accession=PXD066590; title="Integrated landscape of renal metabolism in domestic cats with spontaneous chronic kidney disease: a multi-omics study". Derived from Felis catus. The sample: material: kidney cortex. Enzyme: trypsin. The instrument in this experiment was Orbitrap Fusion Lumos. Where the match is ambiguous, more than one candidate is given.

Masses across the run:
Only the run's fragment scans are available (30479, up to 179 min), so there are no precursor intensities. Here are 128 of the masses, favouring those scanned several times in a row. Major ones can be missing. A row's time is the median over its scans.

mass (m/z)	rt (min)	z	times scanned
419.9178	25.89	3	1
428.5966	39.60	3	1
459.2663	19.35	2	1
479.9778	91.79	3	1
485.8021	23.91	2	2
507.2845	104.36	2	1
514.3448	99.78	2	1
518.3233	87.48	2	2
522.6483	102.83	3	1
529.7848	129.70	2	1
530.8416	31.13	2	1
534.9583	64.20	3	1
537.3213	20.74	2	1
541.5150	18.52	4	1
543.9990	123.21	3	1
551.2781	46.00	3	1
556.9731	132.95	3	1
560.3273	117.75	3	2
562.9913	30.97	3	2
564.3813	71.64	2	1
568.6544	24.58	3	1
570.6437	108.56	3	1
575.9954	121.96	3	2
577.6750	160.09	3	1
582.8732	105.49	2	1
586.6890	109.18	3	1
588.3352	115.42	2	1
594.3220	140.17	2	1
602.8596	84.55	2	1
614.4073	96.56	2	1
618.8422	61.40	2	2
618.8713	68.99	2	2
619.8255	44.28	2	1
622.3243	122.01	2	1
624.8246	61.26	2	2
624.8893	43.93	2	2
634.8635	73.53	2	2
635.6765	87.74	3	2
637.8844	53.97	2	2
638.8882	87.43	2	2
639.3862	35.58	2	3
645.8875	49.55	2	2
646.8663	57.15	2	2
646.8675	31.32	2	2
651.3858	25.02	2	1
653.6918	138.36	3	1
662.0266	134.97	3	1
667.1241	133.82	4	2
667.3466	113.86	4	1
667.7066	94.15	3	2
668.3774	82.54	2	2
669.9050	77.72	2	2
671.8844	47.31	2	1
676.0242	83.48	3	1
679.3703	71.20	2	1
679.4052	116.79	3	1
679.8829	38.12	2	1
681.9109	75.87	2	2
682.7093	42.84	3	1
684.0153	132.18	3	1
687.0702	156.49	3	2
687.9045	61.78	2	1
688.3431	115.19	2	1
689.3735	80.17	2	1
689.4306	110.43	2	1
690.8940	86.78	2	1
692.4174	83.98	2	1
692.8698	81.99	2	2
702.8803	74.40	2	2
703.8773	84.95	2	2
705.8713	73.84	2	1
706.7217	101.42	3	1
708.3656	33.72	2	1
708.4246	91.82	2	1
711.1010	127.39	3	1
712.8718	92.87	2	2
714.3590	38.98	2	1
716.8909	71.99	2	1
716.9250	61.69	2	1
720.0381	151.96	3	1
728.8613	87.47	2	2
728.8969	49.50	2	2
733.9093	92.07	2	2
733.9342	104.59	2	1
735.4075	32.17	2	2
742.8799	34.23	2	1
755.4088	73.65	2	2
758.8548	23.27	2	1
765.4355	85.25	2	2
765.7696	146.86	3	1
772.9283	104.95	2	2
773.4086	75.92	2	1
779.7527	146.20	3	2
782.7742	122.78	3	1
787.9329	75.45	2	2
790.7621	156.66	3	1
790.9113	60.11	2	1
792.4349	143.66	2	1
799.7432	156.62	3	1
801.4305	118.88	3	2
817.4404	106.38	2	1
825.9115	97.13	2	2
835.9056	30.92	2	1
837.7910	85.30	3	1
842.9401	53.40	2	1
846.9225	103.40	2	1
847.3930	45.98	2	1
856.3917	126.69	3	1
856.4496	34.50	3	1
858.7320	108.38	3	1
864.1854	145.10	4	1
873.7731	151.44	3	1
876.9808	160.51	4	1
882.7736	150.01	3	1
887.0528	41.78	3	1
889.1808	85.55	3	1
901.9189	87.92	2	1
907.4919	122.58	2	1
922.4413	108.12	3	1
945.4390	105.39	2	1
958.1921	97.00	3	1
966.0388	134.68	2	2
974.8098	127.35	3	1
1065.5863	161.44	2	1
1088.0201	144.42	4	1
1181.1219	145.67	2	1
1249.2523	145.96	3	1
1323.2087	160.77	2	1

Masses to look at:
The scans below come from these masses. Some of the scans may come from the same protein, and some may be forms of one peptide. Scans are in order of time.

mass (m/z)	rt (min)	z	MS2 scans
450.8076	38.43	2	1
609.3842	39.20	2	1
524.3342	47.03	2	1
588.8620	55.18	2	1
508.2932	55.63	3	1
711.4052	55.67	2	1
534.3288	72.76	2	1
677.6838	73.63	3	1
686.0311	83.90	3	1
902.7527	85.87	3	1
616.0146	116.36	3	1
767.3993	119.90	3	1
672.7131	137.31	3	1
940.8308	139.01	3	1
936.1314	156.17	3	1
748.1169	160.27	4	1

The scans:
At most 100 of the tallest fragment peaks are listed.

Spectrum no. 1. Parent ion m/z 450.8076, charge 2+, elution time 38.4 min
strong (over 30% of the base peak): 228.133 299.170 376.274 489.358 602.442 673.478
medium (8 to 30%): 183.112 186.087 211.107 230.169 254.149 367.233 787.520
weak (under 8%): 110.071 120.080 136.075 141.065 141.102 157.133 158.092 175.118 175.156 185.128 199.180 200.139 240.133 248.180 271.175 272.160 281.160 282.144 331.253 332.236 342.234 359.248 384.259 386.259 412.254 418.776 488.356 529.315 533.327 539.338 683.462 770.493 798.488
Ranked matches:
* ALGGLLK(tmt) - tentative
* ALGGILK(tmt) - tentative
Labelled peaks (best match): 157.133 = a2 | 185.128 = b2 | 228.133 = internal LGG | 230.169 = cleaved tag | 271.175 = a4 | 281.160 = b4-H2O | 299.170 = b4 | 359.248 = y1-NH3 | 376.274 = y1 | 384.259 = a5 | 412.254 = b5 | 489.358 = y2 | 602.442 = y3

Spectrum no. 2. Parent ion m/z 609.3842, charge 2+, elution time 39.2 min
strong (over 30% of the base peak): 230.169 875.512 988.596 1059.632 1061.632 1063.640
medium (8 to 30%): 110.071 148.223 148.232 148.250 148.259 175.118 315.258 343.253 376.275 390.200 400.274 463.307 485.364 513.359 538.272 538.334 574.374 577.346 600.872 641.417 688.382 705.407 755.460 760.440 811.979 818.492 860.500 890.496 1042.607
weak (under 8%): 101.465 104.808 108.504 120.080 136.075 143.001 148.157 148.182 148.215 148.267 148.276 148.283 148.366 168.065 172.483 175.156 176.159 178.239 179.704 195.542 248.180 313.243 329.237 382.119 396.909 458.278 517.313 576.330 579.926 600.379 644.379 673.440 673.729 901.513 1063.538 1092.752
Ranked matches:
* (tmt)-LGIQNSK(tmt) - firm
Labelled peaks: 230.169 = cleaved tag | 315.258 = a1 | 343.253 = b1 | 376.275 = y1 | 400.274 = b2 | 463.307 = y2 | 485.364 = a3 | 513.359 = b3 | 577.346 = y3 | 600.379 = precursor-H2O²⁺ | 600.872 = precursor-NH3²⁺ | 641.417 = b4 | 688.382 = y4-NH3 | 705.407 = y4 | 755.460 = b5 | 818.492 = y5 | 875.512 = y6

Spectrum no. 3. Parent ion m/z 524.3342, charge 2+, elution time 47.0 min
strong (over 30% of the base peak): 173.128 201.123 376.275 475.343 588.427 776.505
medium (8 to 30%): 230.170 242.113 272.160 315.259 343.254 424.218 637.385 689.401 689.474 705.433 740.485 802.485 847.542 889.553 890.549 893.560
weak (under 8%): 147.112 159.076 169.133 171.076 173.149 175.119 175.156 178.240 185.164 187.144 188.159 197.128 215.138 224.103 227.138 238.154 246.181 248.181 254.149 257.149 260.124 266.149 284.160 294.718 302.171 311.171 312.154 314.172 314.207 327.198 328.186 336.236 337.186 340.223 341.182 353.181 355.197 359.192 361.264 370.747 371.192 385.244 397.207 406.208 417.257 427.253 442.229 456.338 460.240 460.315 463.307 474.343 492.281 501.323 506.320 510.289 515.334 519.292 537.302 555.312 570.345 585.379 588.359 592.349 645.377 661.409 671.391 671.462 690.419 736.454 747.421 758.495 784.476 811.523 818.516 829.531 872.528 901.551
Ranked matches:
* SLASTLVK(tmt) - firm
Labelled peaks: 159.076 = internal AS | 173.128 = a2 | 187.144 = internal TL-CO | 197.128 = internal TL-H2O | 201.123 = b2 | 215.138 = internal TL | 230.170 = cleaved tag | 242.113 = internal AST-H2O | 254.149 = b3-H2O | 260.124 = internal AST | 272.160 = b3 | 284.160 = internal STL-H2O | 302.171 = internal STL | 314.207 = internal TLV | 336.236 = y4-H2O²⁺ | 341.182 = b4-H2O | 359.192 = b4 | 376.275 = y1 | 442.229 = b5-H2O | 460.240 = b5 | 475.343 = y2 | 555.312 = b6-H2O | 588.427 = y3 | 671.462 = y4-H2O | 689.474 = y4 | 758.495 = y5-H2O | 776.505 = y5 | 829.531 = y6-H2O | 847.542 = y6

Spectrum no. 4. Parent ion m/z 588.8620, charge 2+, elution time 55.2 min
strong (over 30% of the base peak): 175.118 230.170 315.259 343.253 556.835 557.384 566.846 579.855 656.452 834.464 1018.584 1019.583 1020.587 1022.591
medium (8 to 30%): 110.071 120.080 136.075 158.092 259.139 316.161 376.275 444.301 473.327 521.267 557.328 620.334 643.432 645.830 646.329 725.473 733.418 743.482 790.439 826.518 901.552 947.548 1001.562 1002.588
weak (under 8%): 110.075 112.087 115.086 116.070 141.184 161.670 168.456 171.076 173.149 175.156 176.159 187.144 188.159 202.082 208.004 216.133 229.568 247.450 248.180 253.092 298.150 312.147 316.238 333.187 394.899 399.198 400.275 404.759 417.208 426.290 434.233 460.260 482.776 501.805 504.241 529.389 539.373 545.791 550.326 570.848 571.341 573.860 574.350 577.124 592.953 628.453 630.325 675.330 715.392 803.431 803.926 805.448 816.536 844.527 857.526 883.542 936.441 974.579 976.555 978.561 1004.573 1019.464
Ranked matches:
* (tmt)-LTIVSTGTR - firm
Labelled peaks: 112.087 = imm. R-NH3 | 158.092 = y1-NH3 | 175.118 = y1 | 230.170 = cleaved tag | 259.139 = y2-NH3 | 315.259 = a1 | 316.161 = y3-NH3 | 333.187 = y3 | 343.253 = b1 | 417.208 = y4-NH3 | 426.290 = b2-H2O | 434.233 = y4 | 444.301 = b2 | 504.241 = y5-NH3 | 521.267 = y5 | 529.389 = a3 | 539.373 = b3-H2O | 557.384 = b3 | 579.855 = precursor-H2O²⁺ | 620.334 = y6 | 628.453 = a4 | 656.452 = b4 | 725.473 = b5-H2O | 733.418 = y7 | 743.482 = b5 | 816.536 = a6 | 826.518 = b6-H2O | 834.464 = y8 | 844.527 = b6 | 883.542 = b7-H2O | 901.552 = b7

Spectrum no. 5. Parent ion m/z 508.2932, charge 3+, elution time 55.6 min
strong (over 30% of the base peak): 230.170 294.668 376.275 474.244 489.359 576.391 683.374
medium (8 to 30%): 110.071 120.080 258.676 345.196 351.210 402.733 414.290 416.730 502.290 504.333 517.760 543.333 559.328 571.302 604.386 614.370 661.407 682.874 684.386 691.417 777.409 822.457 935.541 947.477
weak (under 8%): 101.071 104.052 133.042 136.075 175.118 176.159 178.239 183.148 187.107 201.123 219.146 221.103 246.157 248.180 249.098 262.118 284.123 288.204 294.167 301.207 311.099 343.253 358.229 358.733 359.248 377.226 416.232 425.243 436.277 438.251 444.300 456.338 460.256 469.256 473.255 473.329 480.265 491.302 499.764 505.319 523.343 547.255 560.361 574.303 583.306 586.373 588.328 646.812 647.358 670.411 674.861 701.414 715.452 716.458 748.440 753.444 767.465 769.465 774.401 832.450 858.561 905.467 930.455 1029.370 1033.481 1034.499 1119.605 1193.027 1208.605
Ranked matches:
* (tmt)-RSDIMDSLK(tmt) - firm
Labelled peaks: 104.052 = imm. M | 201.123 = internal SL | 230.170 = cleaved tag | 294.668 = b3²⁺ | 351.210 = b4²⁺ | 359.248 = y1-NH3 | 376.275 = y1 | 416.730 = b5²⁺ | 474.244 = b6²⁺ | 489.359 = y2 | 502.290 = precursor-H2O³⁺ | 517.760 = b7²⁺ | 571.302 = b3-NH3 | 574.303 = b8²⁺ | 576.391 = y3 | 588.328 = b3 | 684.386 = b4-NH3 | 691.417 = y4 | 701.414 = b4 | 822.457 = y5 | 832.450 = b5 | 930.455 = b6-NH3 | 935.541 = y6 | 947.477 = b6

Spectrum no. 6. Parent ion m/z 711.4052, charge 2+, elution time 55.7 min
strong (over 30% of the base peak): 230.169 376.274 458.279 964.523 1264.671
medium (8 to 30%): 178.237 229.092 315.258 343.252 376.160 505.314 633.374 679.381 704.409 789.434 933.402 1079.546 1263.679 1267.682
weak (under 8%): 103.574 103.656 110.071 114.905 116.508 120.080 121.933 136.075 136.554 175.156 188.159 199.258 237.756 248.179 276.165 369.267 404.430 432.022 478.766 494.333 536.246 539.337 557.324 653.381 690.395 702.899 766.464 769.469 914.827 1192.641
Ranked matches:
* (tmt)-LDPYAQEK(tmt) - firm
Labelled peaks: 136.075 = imm. Y | 230.169 = cleaved tag | 315.258 = a1 | 343.252 = b1 | 376.274 = y1 | 458.279 = b2 | 505.314 = y2 | 633.374 = y3 | 704.409 = y4 | 789.434 = b5 | 964.523 = y6 | 1079.546 = y7

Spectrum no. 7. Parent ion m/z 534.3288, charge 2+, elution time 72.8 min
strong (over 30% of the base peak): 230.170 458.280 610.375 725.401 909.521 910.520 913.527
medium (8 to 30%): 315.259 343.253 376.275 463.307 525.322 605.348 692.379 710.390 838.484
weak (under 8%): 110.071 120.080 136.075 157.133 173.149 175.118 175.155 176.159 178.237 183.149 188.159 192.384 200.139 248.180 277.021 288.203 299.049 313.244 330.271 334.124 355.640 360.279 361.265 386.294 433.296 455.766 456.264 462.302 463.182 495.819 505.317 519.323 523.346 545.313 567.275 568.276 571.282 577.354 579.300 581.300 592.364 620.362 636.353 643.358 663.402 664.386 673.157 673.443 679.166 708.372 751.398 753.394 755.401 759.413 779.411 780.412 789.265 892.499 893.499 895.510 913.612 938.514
Ranked matches: no reliable match

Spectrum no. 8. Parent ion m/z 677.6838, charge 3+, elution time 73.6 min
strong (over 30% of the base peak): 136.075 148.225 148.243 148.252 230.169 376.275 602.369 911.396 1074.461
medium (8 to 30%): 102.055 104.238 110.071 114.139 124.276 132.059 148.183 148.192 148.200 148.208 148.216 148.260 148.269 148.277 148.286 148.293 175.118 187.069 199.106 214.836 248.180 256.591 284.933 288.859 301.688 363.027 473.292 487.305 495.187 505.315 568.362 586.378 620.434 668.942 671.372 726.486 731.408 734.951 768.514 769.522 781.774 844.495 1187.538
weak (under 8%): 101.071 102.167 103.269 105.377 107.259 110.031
Ranked matches:
* TGWHATEQYIIEPEK(tmt) - firm
Labelled peaks: 101.071 = imm. Q | 102.055 = imm. E | 110.071 = imm. H | 136.075 = imm. Y | 230.169 = cleaved tag | 301.688 = y3²⁺ | 376.275 = y1 | 487.305 = y2-H2O | 505.315 = y2 | 602.369 = y3 | 731.408 = y4 | 844.495 = y5 | 911.396 = b8 | 1074.461 = b9 | 1187.538 = b10

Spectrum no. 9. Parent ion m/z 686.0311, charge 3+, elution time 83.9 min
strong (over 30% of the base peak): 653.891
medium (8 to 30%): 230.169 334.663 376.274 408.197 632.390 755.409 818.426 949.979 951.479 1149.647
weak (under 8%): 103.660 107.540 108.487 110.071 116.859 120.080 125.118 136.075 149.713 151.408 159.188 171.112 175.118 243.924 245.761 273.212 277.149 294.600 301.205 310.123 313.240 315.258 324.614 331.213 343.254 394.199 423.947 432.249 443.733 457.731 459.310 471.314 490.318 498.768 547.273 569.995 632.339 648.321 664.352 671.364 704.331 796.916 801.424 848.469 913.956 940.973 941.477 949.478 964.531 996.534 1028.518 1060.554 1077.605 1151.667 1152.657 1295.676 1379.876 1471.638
Ranked matches:
* (tmt)-AMDTLGIEYGDK(tmt)ER - firm
Labelled peaks: 136.075 = imm. Y | 175.118 = y1 | 230.169 = cleaved tag | 273.212 = a1 | 301.205 = b1 | 331.213 = y3²⁺ | 432.249 = b2 | 498.768 = y6²⁺ | 547.273 = b3 | 648.321 = b4 | 755.409 = y11²⁺ | 818.426 = b6 | 941.477 = b13²⁺ | 996.534 = y6 | 1060.554 = b8 | 1295.676 = y9

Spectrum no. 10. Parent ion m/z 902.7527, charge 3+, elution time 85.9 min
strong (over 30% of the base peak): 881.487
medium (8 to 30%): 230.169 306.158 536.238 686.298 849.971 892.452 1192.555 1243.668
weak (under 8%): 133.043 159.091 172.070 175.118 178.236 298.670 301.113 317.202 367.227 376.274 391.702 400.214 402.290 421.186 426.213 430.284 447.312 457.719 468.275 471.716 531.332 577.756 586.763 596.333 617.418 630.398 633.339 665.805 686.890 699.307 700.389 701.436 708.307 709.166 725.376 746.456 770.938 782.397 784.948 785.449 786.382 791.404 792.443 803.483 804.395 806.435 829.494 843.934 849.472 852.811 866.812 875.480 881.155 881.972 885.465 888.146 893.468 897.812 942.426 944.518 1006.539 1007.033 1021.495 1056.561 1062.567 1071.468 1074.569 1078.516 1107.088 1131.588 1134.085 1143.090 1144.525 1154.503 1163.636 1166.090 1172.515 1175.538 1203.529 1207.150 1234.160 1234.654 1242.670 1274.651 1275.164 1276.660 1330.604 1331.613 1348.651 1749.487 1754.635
Ranked matches:
* (tmt)-HTQEGC(cam)ETWGVNGETGTLVDMR - firm
Labelled peaks: 133.043 = imm. C(cam) | 159.091 = imm. W | 175.118 = y1 | 230.169 = cleaved tag | 298.670 = b3²⁺ | 301.113 = internal NGE | 306.158 = y2 | 367.227 = b1 | 391.702 = b5²⁺ | 421.186 = y3 | 468.275 = b2 | 471.716 = b6²⁺ | 536.238 = b7²⁺ | 577.756 = b8-H2O²⁺ | 586.763 = b8²⁺ | 596.333 = b3 | 633.339 = y5 | 699.307 = b10-H2O²⁺ | 708.307 = b10²⁺ | 725.376 = b4 | 782.397 = b5 | 791.404 = y7 | 892.452 = y8 | 942.426 = b6 | 1021.495 = y9 | 1071.468 = b7 | 1078.516 = y10 | 1144.525 = a8 | 1154.503 = b8-H2O | 1172.515 = b8 | 1175.538 = y11-NH3 | 1192.555 = y11 | 1331.613 = y13-NH3 | 1348.651 = y13

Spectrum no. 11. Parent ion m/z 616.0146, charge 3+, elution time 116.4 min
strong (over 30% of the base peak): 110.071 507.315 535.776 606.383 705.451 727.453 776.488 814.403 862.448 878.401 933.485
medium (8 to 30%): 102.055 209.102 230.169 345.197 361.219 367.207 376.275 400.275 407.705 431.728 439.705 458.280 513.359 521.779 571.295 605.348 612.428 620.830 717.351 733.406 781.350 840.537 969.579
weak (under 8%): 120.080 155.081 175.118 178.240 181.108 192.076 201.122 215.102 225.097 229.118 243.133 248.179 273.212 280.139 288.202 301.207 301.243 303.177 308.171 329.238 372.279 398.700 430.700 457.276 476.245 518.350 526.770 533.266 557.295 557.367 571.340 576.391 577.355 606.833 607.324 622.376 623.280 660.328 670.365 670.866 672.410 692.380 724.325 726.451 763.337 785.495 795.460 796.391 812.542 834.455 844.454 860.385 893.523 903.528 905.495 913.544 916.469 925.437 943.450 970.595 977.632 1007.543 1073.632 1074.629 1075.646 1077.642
Ranked matches:
* (tmt)-DLFQEAHAVVMK(tmt) - firm
Labelled peaks: 102.055 = imm. E | 110.071 = imm. H | 120.080 = imm. F | 181.108 = internal AH-CO | 209.102 = internal AH | 230.169 = cleaved tag | 280.139 = internal AHA | 308.171 = internal HAV | 345.197 = b1 | 376.275 = y1 | 457.276 = y6²⁺ | 458.280 = b2 | 507.315 = y2 | 526.770 = b7-H2O²⁺ | 535.776 = b7²⁺ | 571.295 = b8²⁺ | 577.355 = a3 | 605.348 = b3 | 606.383 = y3 | 620.830 = b9²⁺ | 670.365 = b10²⁺ | 670.866 = b10²⁺ 13C | 705.451 = y4 | 733.406 = b4 | 776.488 = y5 | 834.455 = a5 | 862.448 = b5 | 905.495 = a6 | 913.544 = y6 | 933.485 = b6

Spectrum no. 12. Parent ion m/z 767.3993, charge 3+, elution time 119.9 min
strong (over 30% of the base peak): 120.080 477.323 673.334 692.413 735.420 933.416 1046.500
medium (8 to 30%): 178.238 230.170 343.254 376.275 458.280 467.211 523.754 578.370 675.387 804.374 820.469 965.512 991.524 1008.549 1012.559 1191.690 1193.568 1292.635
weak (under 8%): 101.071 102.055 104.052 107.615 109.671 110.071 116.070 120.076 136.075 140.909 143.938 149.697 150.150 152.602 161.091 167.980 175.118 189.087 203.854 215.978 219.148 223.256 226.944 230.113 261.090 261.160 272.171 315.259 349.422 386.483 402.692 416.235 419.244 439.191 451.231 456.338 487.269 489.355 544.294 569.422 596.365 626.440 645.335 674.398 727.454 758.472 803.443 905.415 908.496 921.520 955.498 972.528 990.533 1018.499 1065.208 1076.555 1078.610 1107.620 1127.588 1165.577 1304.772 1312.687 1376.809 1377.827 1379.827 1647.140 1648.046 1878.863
Ranked matches:
* (tmt)-GEAGEMELFVSTQNTTK(tmt) - firm
Labelled peaks: 101.071 = imm. Q | 102.055 = imm. E | 104.052 = imm. M | 120.080 = imm. F | 161.091 = internal ST-CO | 189.087 = internal ST | 230.113 = internal TQ | 230.170 = cleaved tag | 261.090 = internal EM | 261.160 = internal LF | 376.275 = y1 | 416.235 = b2 | 477.323 = y2 | 487.269 = b3 | 544.294 = b4 | 578.370 = y3 | 645.335 = a5 | 673.334 = b5 | 674.398 = y4-H2O | 675.387 = y4-NH3 | 692.413 = y4 | 803.443 = y5-NH3 | 804.374 = b6 | 820.469 = y5 | 905.415 = a7 | 921.520 = y6 | 933.416 = b7 | 990.533 = y7-H2O | 991.524 = y7-NH3 | 1008.549 = y7 | 1018.499 = a8 | 1046.500 = b8 | 1107.620 = y8 | 1165.577 = a9 | 1193.568 = b9 | 1292.635 = b10
Probable co-eluting peptide: (tmt)-LLLGPGPSNLAPR [z=2] - 175.118 = y1 | 272.171 = y2 | 456.338 = b2 | 569.422 = b3 | 626.440 = b4 | 908.496 = y9 | 965.512 = y10 | 1191.690 = y12

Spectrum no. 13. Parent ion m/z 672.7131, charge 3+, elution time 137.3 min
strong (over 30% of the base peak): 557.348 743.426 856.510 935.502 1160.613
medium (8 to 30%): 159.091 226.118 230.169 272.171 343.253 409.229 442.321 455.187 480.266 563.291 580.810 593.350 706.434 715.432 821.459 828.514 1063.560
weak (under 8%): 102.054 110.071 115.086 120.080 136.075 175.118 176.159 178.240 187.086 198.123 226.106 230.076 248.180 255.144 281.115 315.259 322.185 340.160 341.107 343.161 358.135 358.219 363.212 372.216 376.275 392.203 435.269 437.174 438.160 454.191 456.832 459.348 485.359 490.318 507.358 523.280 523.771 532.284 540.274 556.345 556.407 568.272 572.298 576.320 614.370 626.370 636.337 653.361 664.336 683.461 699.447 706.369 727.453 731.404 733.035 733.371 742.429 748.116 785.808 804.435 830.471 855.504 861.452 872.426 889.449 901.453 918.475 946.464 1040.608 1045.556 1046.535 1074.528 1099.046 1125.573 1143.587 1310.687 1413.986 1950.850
Ranked matches:
* (tmt)-IVDWLPQNDLLAHPR - firm
Labelled peaks: 110.071 = imm. H | 159.091 = imm. W | 175.118 = y1 | 198.123 = internal PQ-CO | 226.118 = internal PQ | 230.076 = internal ND | 230.169 = cleaved tag | 255.144 = y2-NH3 | 272.171 = y2 | 315.259 = a1 | 322.185 = internal LAH | 340.160 = internal PQN | 343.161 = internal NDL | 343.253 = b1 | 358.135 = internal QND | 392.203 = y3-NH3 | 409.229 = y3 | 435.269 = internal LLAH | 442.321 = b2 | 455.187 = internal PQND | 480.266 = y4 | 523.280 = y9-H2O²⁺ | 523.771 = y9-NH3²⁺ | 532.284 = y9²⁺ | 557.348 = b3 | 568.272 = internal PQNDL | 572.298 = y10-NH3²⁺ | 576.320 = y5-NH3 | 580.810 = y10²⁺ | 593.350 = y5 | 706.434 = y6 | 715.432 = a4 | 743.426 = b4 | 804.435 = y7-NH3 | 821.459 = y7 | 828.514 = a5 | 856.510 = b5 | 918.475 = y8-NH3 | 935.502 = y8 | 1045.556 = y9-H2O | 1046.535 = y9-NH3 | 1063.560 = y9 | 1143.587 = y10-NH3 | 1160.613 = y10 | 1310.687 = b9

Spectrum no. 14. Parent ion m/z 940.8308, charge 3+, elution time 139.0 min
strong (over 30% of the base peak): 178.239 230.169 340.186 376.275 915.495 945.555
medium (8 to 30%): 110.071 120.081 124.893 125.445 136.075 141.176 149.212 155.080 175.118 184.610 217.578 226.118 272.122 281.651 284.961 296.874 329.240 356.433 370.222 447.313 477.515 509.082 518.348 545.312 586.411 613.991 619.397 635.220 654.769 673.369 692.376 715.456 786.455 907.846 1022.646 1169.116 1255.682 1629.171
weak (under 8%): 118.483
Ranked matches:
* (tmt)-DSLQLEPLEAEGESFPGATTAAK(tmt) via the M+1 peak - good
Labelled peaks: 120.081 = imm. F | 226.118 = internal PGA | 230.169 = cleaved tag | 340.186 = internal LEP | 376.275 = y1 | 447.313 = y2 | 518.348 = y3 | 545.312 = b3 | 619.397 = y4 | 673.369 = b4 | 786.455 = b5 | 915.495 = b6 | 945.555 = y8

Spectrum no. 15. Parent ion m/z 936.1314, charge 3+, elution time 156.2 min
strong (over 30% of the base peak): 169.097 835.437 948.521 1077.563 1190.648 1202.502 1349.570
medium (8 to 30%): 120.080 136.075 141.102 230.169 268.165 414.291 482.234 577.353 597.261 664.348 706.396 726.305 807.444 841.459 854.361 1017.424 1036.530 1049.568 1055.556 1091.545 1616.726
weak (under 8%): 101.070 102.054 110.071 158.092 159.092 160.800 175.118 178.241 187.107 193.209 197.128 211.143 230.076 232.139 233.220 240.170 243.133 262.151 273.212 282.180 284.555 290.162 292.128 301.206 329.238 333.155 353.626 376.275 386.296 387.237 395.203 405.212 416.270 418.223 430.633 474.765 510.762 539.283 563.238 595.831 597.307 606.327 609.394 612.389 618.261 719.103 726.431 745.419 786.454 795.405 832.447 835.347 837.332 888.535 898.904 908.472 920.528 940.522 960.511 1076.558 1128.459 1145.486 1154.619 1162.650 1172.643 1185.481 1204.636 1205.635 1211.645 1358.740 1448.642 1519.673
Ranked matches:
* (tmt)-ALYEELELPAVFGQYQEDSYGR - firm
Labelled peaks: 101.070 = imm. Q | 102.054 = imm. E | 120.080 = imm. F | 136.075 = imm. Y | 141.102 = internal PA-CO | 158.092 = y1-NH3 | 169.097 = internal PA | 175.118 = y1 | 211.143 = internal LP | 230.169 = cleaved tag | 232.139 = y2 | 243.133 = internal EL | 268.165 = internal PAV | 273.212 = a1 | 282.180 = internal LPA | 292.128 = internal QY | 301.206 = b1 | 333.155 = internal FGQ | 386.296 = a2 | 395.203 = y3 | 414.291 = b2 | 482.234 = y4 | 577.353 = b3 | 597.261 = y5 | 706.396 = b4 | 726.305 = y6 | 807.444 = a5 | 835.437 = b5 | 837.332 = y7-NH3 | 854.361 = y7 | 920.528 = a6 | 948.521 = b6 | 1017.424 = y8 | 1049.568 = a7 | 1077.563 = b7 | 1128.459 = y9-NH3 | 1145.486 = y9 | 1162.650 = a8 | 1172.643 = b8-H2O | 1185.481 = y10-NH3 | 1190.648 = b8 | 1202.502 = y10 | 1349.570 = y11 | 1358.740 = b10 | 1448.642 = y12 | 1519.673 = y13 | 1616.726 = y14

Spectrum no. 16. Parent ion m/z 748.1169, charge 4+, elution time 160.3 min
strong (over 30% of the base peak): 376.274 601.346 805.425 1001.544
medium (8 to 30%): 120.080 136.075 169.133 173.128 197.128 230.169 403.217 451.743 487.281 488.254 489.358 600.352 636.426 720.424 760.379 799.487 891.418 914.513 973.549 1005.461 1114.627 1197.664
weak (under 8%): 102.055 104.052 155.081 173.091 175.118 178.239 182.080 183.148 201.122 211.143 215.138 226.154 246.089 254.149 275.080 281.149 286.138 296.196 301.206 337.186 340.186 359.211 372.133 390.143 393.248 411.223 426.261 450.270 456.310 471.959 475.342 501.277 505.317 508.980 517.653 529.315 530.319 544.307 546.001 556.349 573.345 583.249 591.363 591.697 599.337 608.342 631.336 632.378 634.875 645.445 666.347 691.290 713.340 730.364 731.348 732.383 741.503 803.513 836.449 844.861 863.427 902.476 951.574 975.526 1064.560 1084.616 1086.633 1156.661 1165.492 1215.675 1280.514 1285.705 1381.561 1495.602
Ranked matches:
* (tmt)-AWGSEMNC(cam)DTNPLEAGLDYFIK(tmt) - firm
Labelled peaks: 102.055 = imm. E | 104.052 = imm. M | 120.080 = imm. F | 136.075 = imm. Y | 230.169 = cleaved tag | 286.138 = internal GLD | 301.206 = b1 | 340.186 = internal PLE | 376.274 = y1 | 411.223 = internal PLEA | 487.281 = b2 | 489.358 = y2 | 544.307 = b3 | 631.336 = b4 | 636.426 = y3 | 732.383 = a5 | 760.379 = b5 | 799.487 = y4 | 863.427 = a6 | 891.418 = b6 | 914.513 = y5 | 1005.461 = b7 | 1084.616 = y7 | 1165.492 = b8 | 1280.514 = b9 | 1381.561 = b10 | 1495.602 = b11

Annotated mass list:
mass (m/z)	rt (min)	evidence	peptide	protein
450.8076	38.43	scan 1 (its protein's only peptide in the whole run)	ALGGLLK(tmt) (I or L uncertain)	DNA mismatch repair proteins mutS family domain-containing protein (A0ABI7Y4L1) (rests on one peptide)
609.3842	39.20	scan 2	(tmt)-LGIQNSK(tmt)	XDH
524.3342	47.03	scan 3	SLASTLVK(tmt)	Ig kappa chain (A0A291NH05)
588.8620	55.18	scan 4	(tmt)-LTIVSTGTR	XDH
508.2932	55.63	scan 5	(tmt)-RSDIMDSLK(tmt)	UGT3A2
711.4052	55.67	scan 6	(tmt)-LDPYAQEK(tmt)	FDPS
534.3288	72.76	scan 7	unknown	-
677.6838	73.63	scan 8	TGWHATEQYIIEPEK(tmt)	DMGDH
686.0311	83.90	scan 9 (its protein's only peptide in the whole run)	(tmt)-AMDTLGIEYGDK(tmt)ER	GNAO1 (rests on one peptide)
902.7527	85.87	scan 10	(tmt)-HTQEGC(cam)ETWGVNGETGTLVDMR	CCT3
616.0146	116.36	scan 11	(tmt)-DLFQEAHAVVMK(tmt)	glutathione transferase (A0ABI7ZEY2)
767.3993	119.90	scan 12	(tmt)-GEAGEMELFVSTQNTTK(tmt)	XDH
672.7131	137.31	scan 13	(tmt)-IVDWLPQNDLLAHPR	UGT3A2
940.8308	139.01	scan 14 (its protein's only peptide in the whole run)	(tmt)-DSLQLEPLEAEGESFPGATTAAK(tmt) via the M+1 peak	CRYBG1 (rests on one peptide)
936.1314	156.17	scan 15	(tmt)-ALYEELELPAVFGQYQEDSYGR	FDPS
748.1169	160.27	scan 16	(tmt)-AWGSEMNC(cam)DTNPLEAGLDYFIK(tmt)	DMGDH

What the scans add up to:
- Scans 2, 4 and 12: 3 peptides of Xanthine dehydrogenase/oxidase (XDH, Q9MYW6). These scans cover residues 370-378, 525-531 and 754-770 of its 1331 residues.
- Scans 5 and 13: 2 peptides of UDP-glucuronosyltransferase (UGT3A2, A0ABI7Y5G0). These scans cover residues 127-135 and 348-362 of its 523 residues.
- Scans 6 and 15: 2 peptides of Farnesyl pyrophosphate synthase (FDPS, A0ABI7WY04). These scans cover residues 193-200 and 489-510 of its 539 residues.
- Scans 8 and 16: 2 peptides of Dimethylglycine dehydrogenase (DMGDH, A0ABI7YBQ1). These scans cover residues 152-166 and 724-745 of its 864 residues.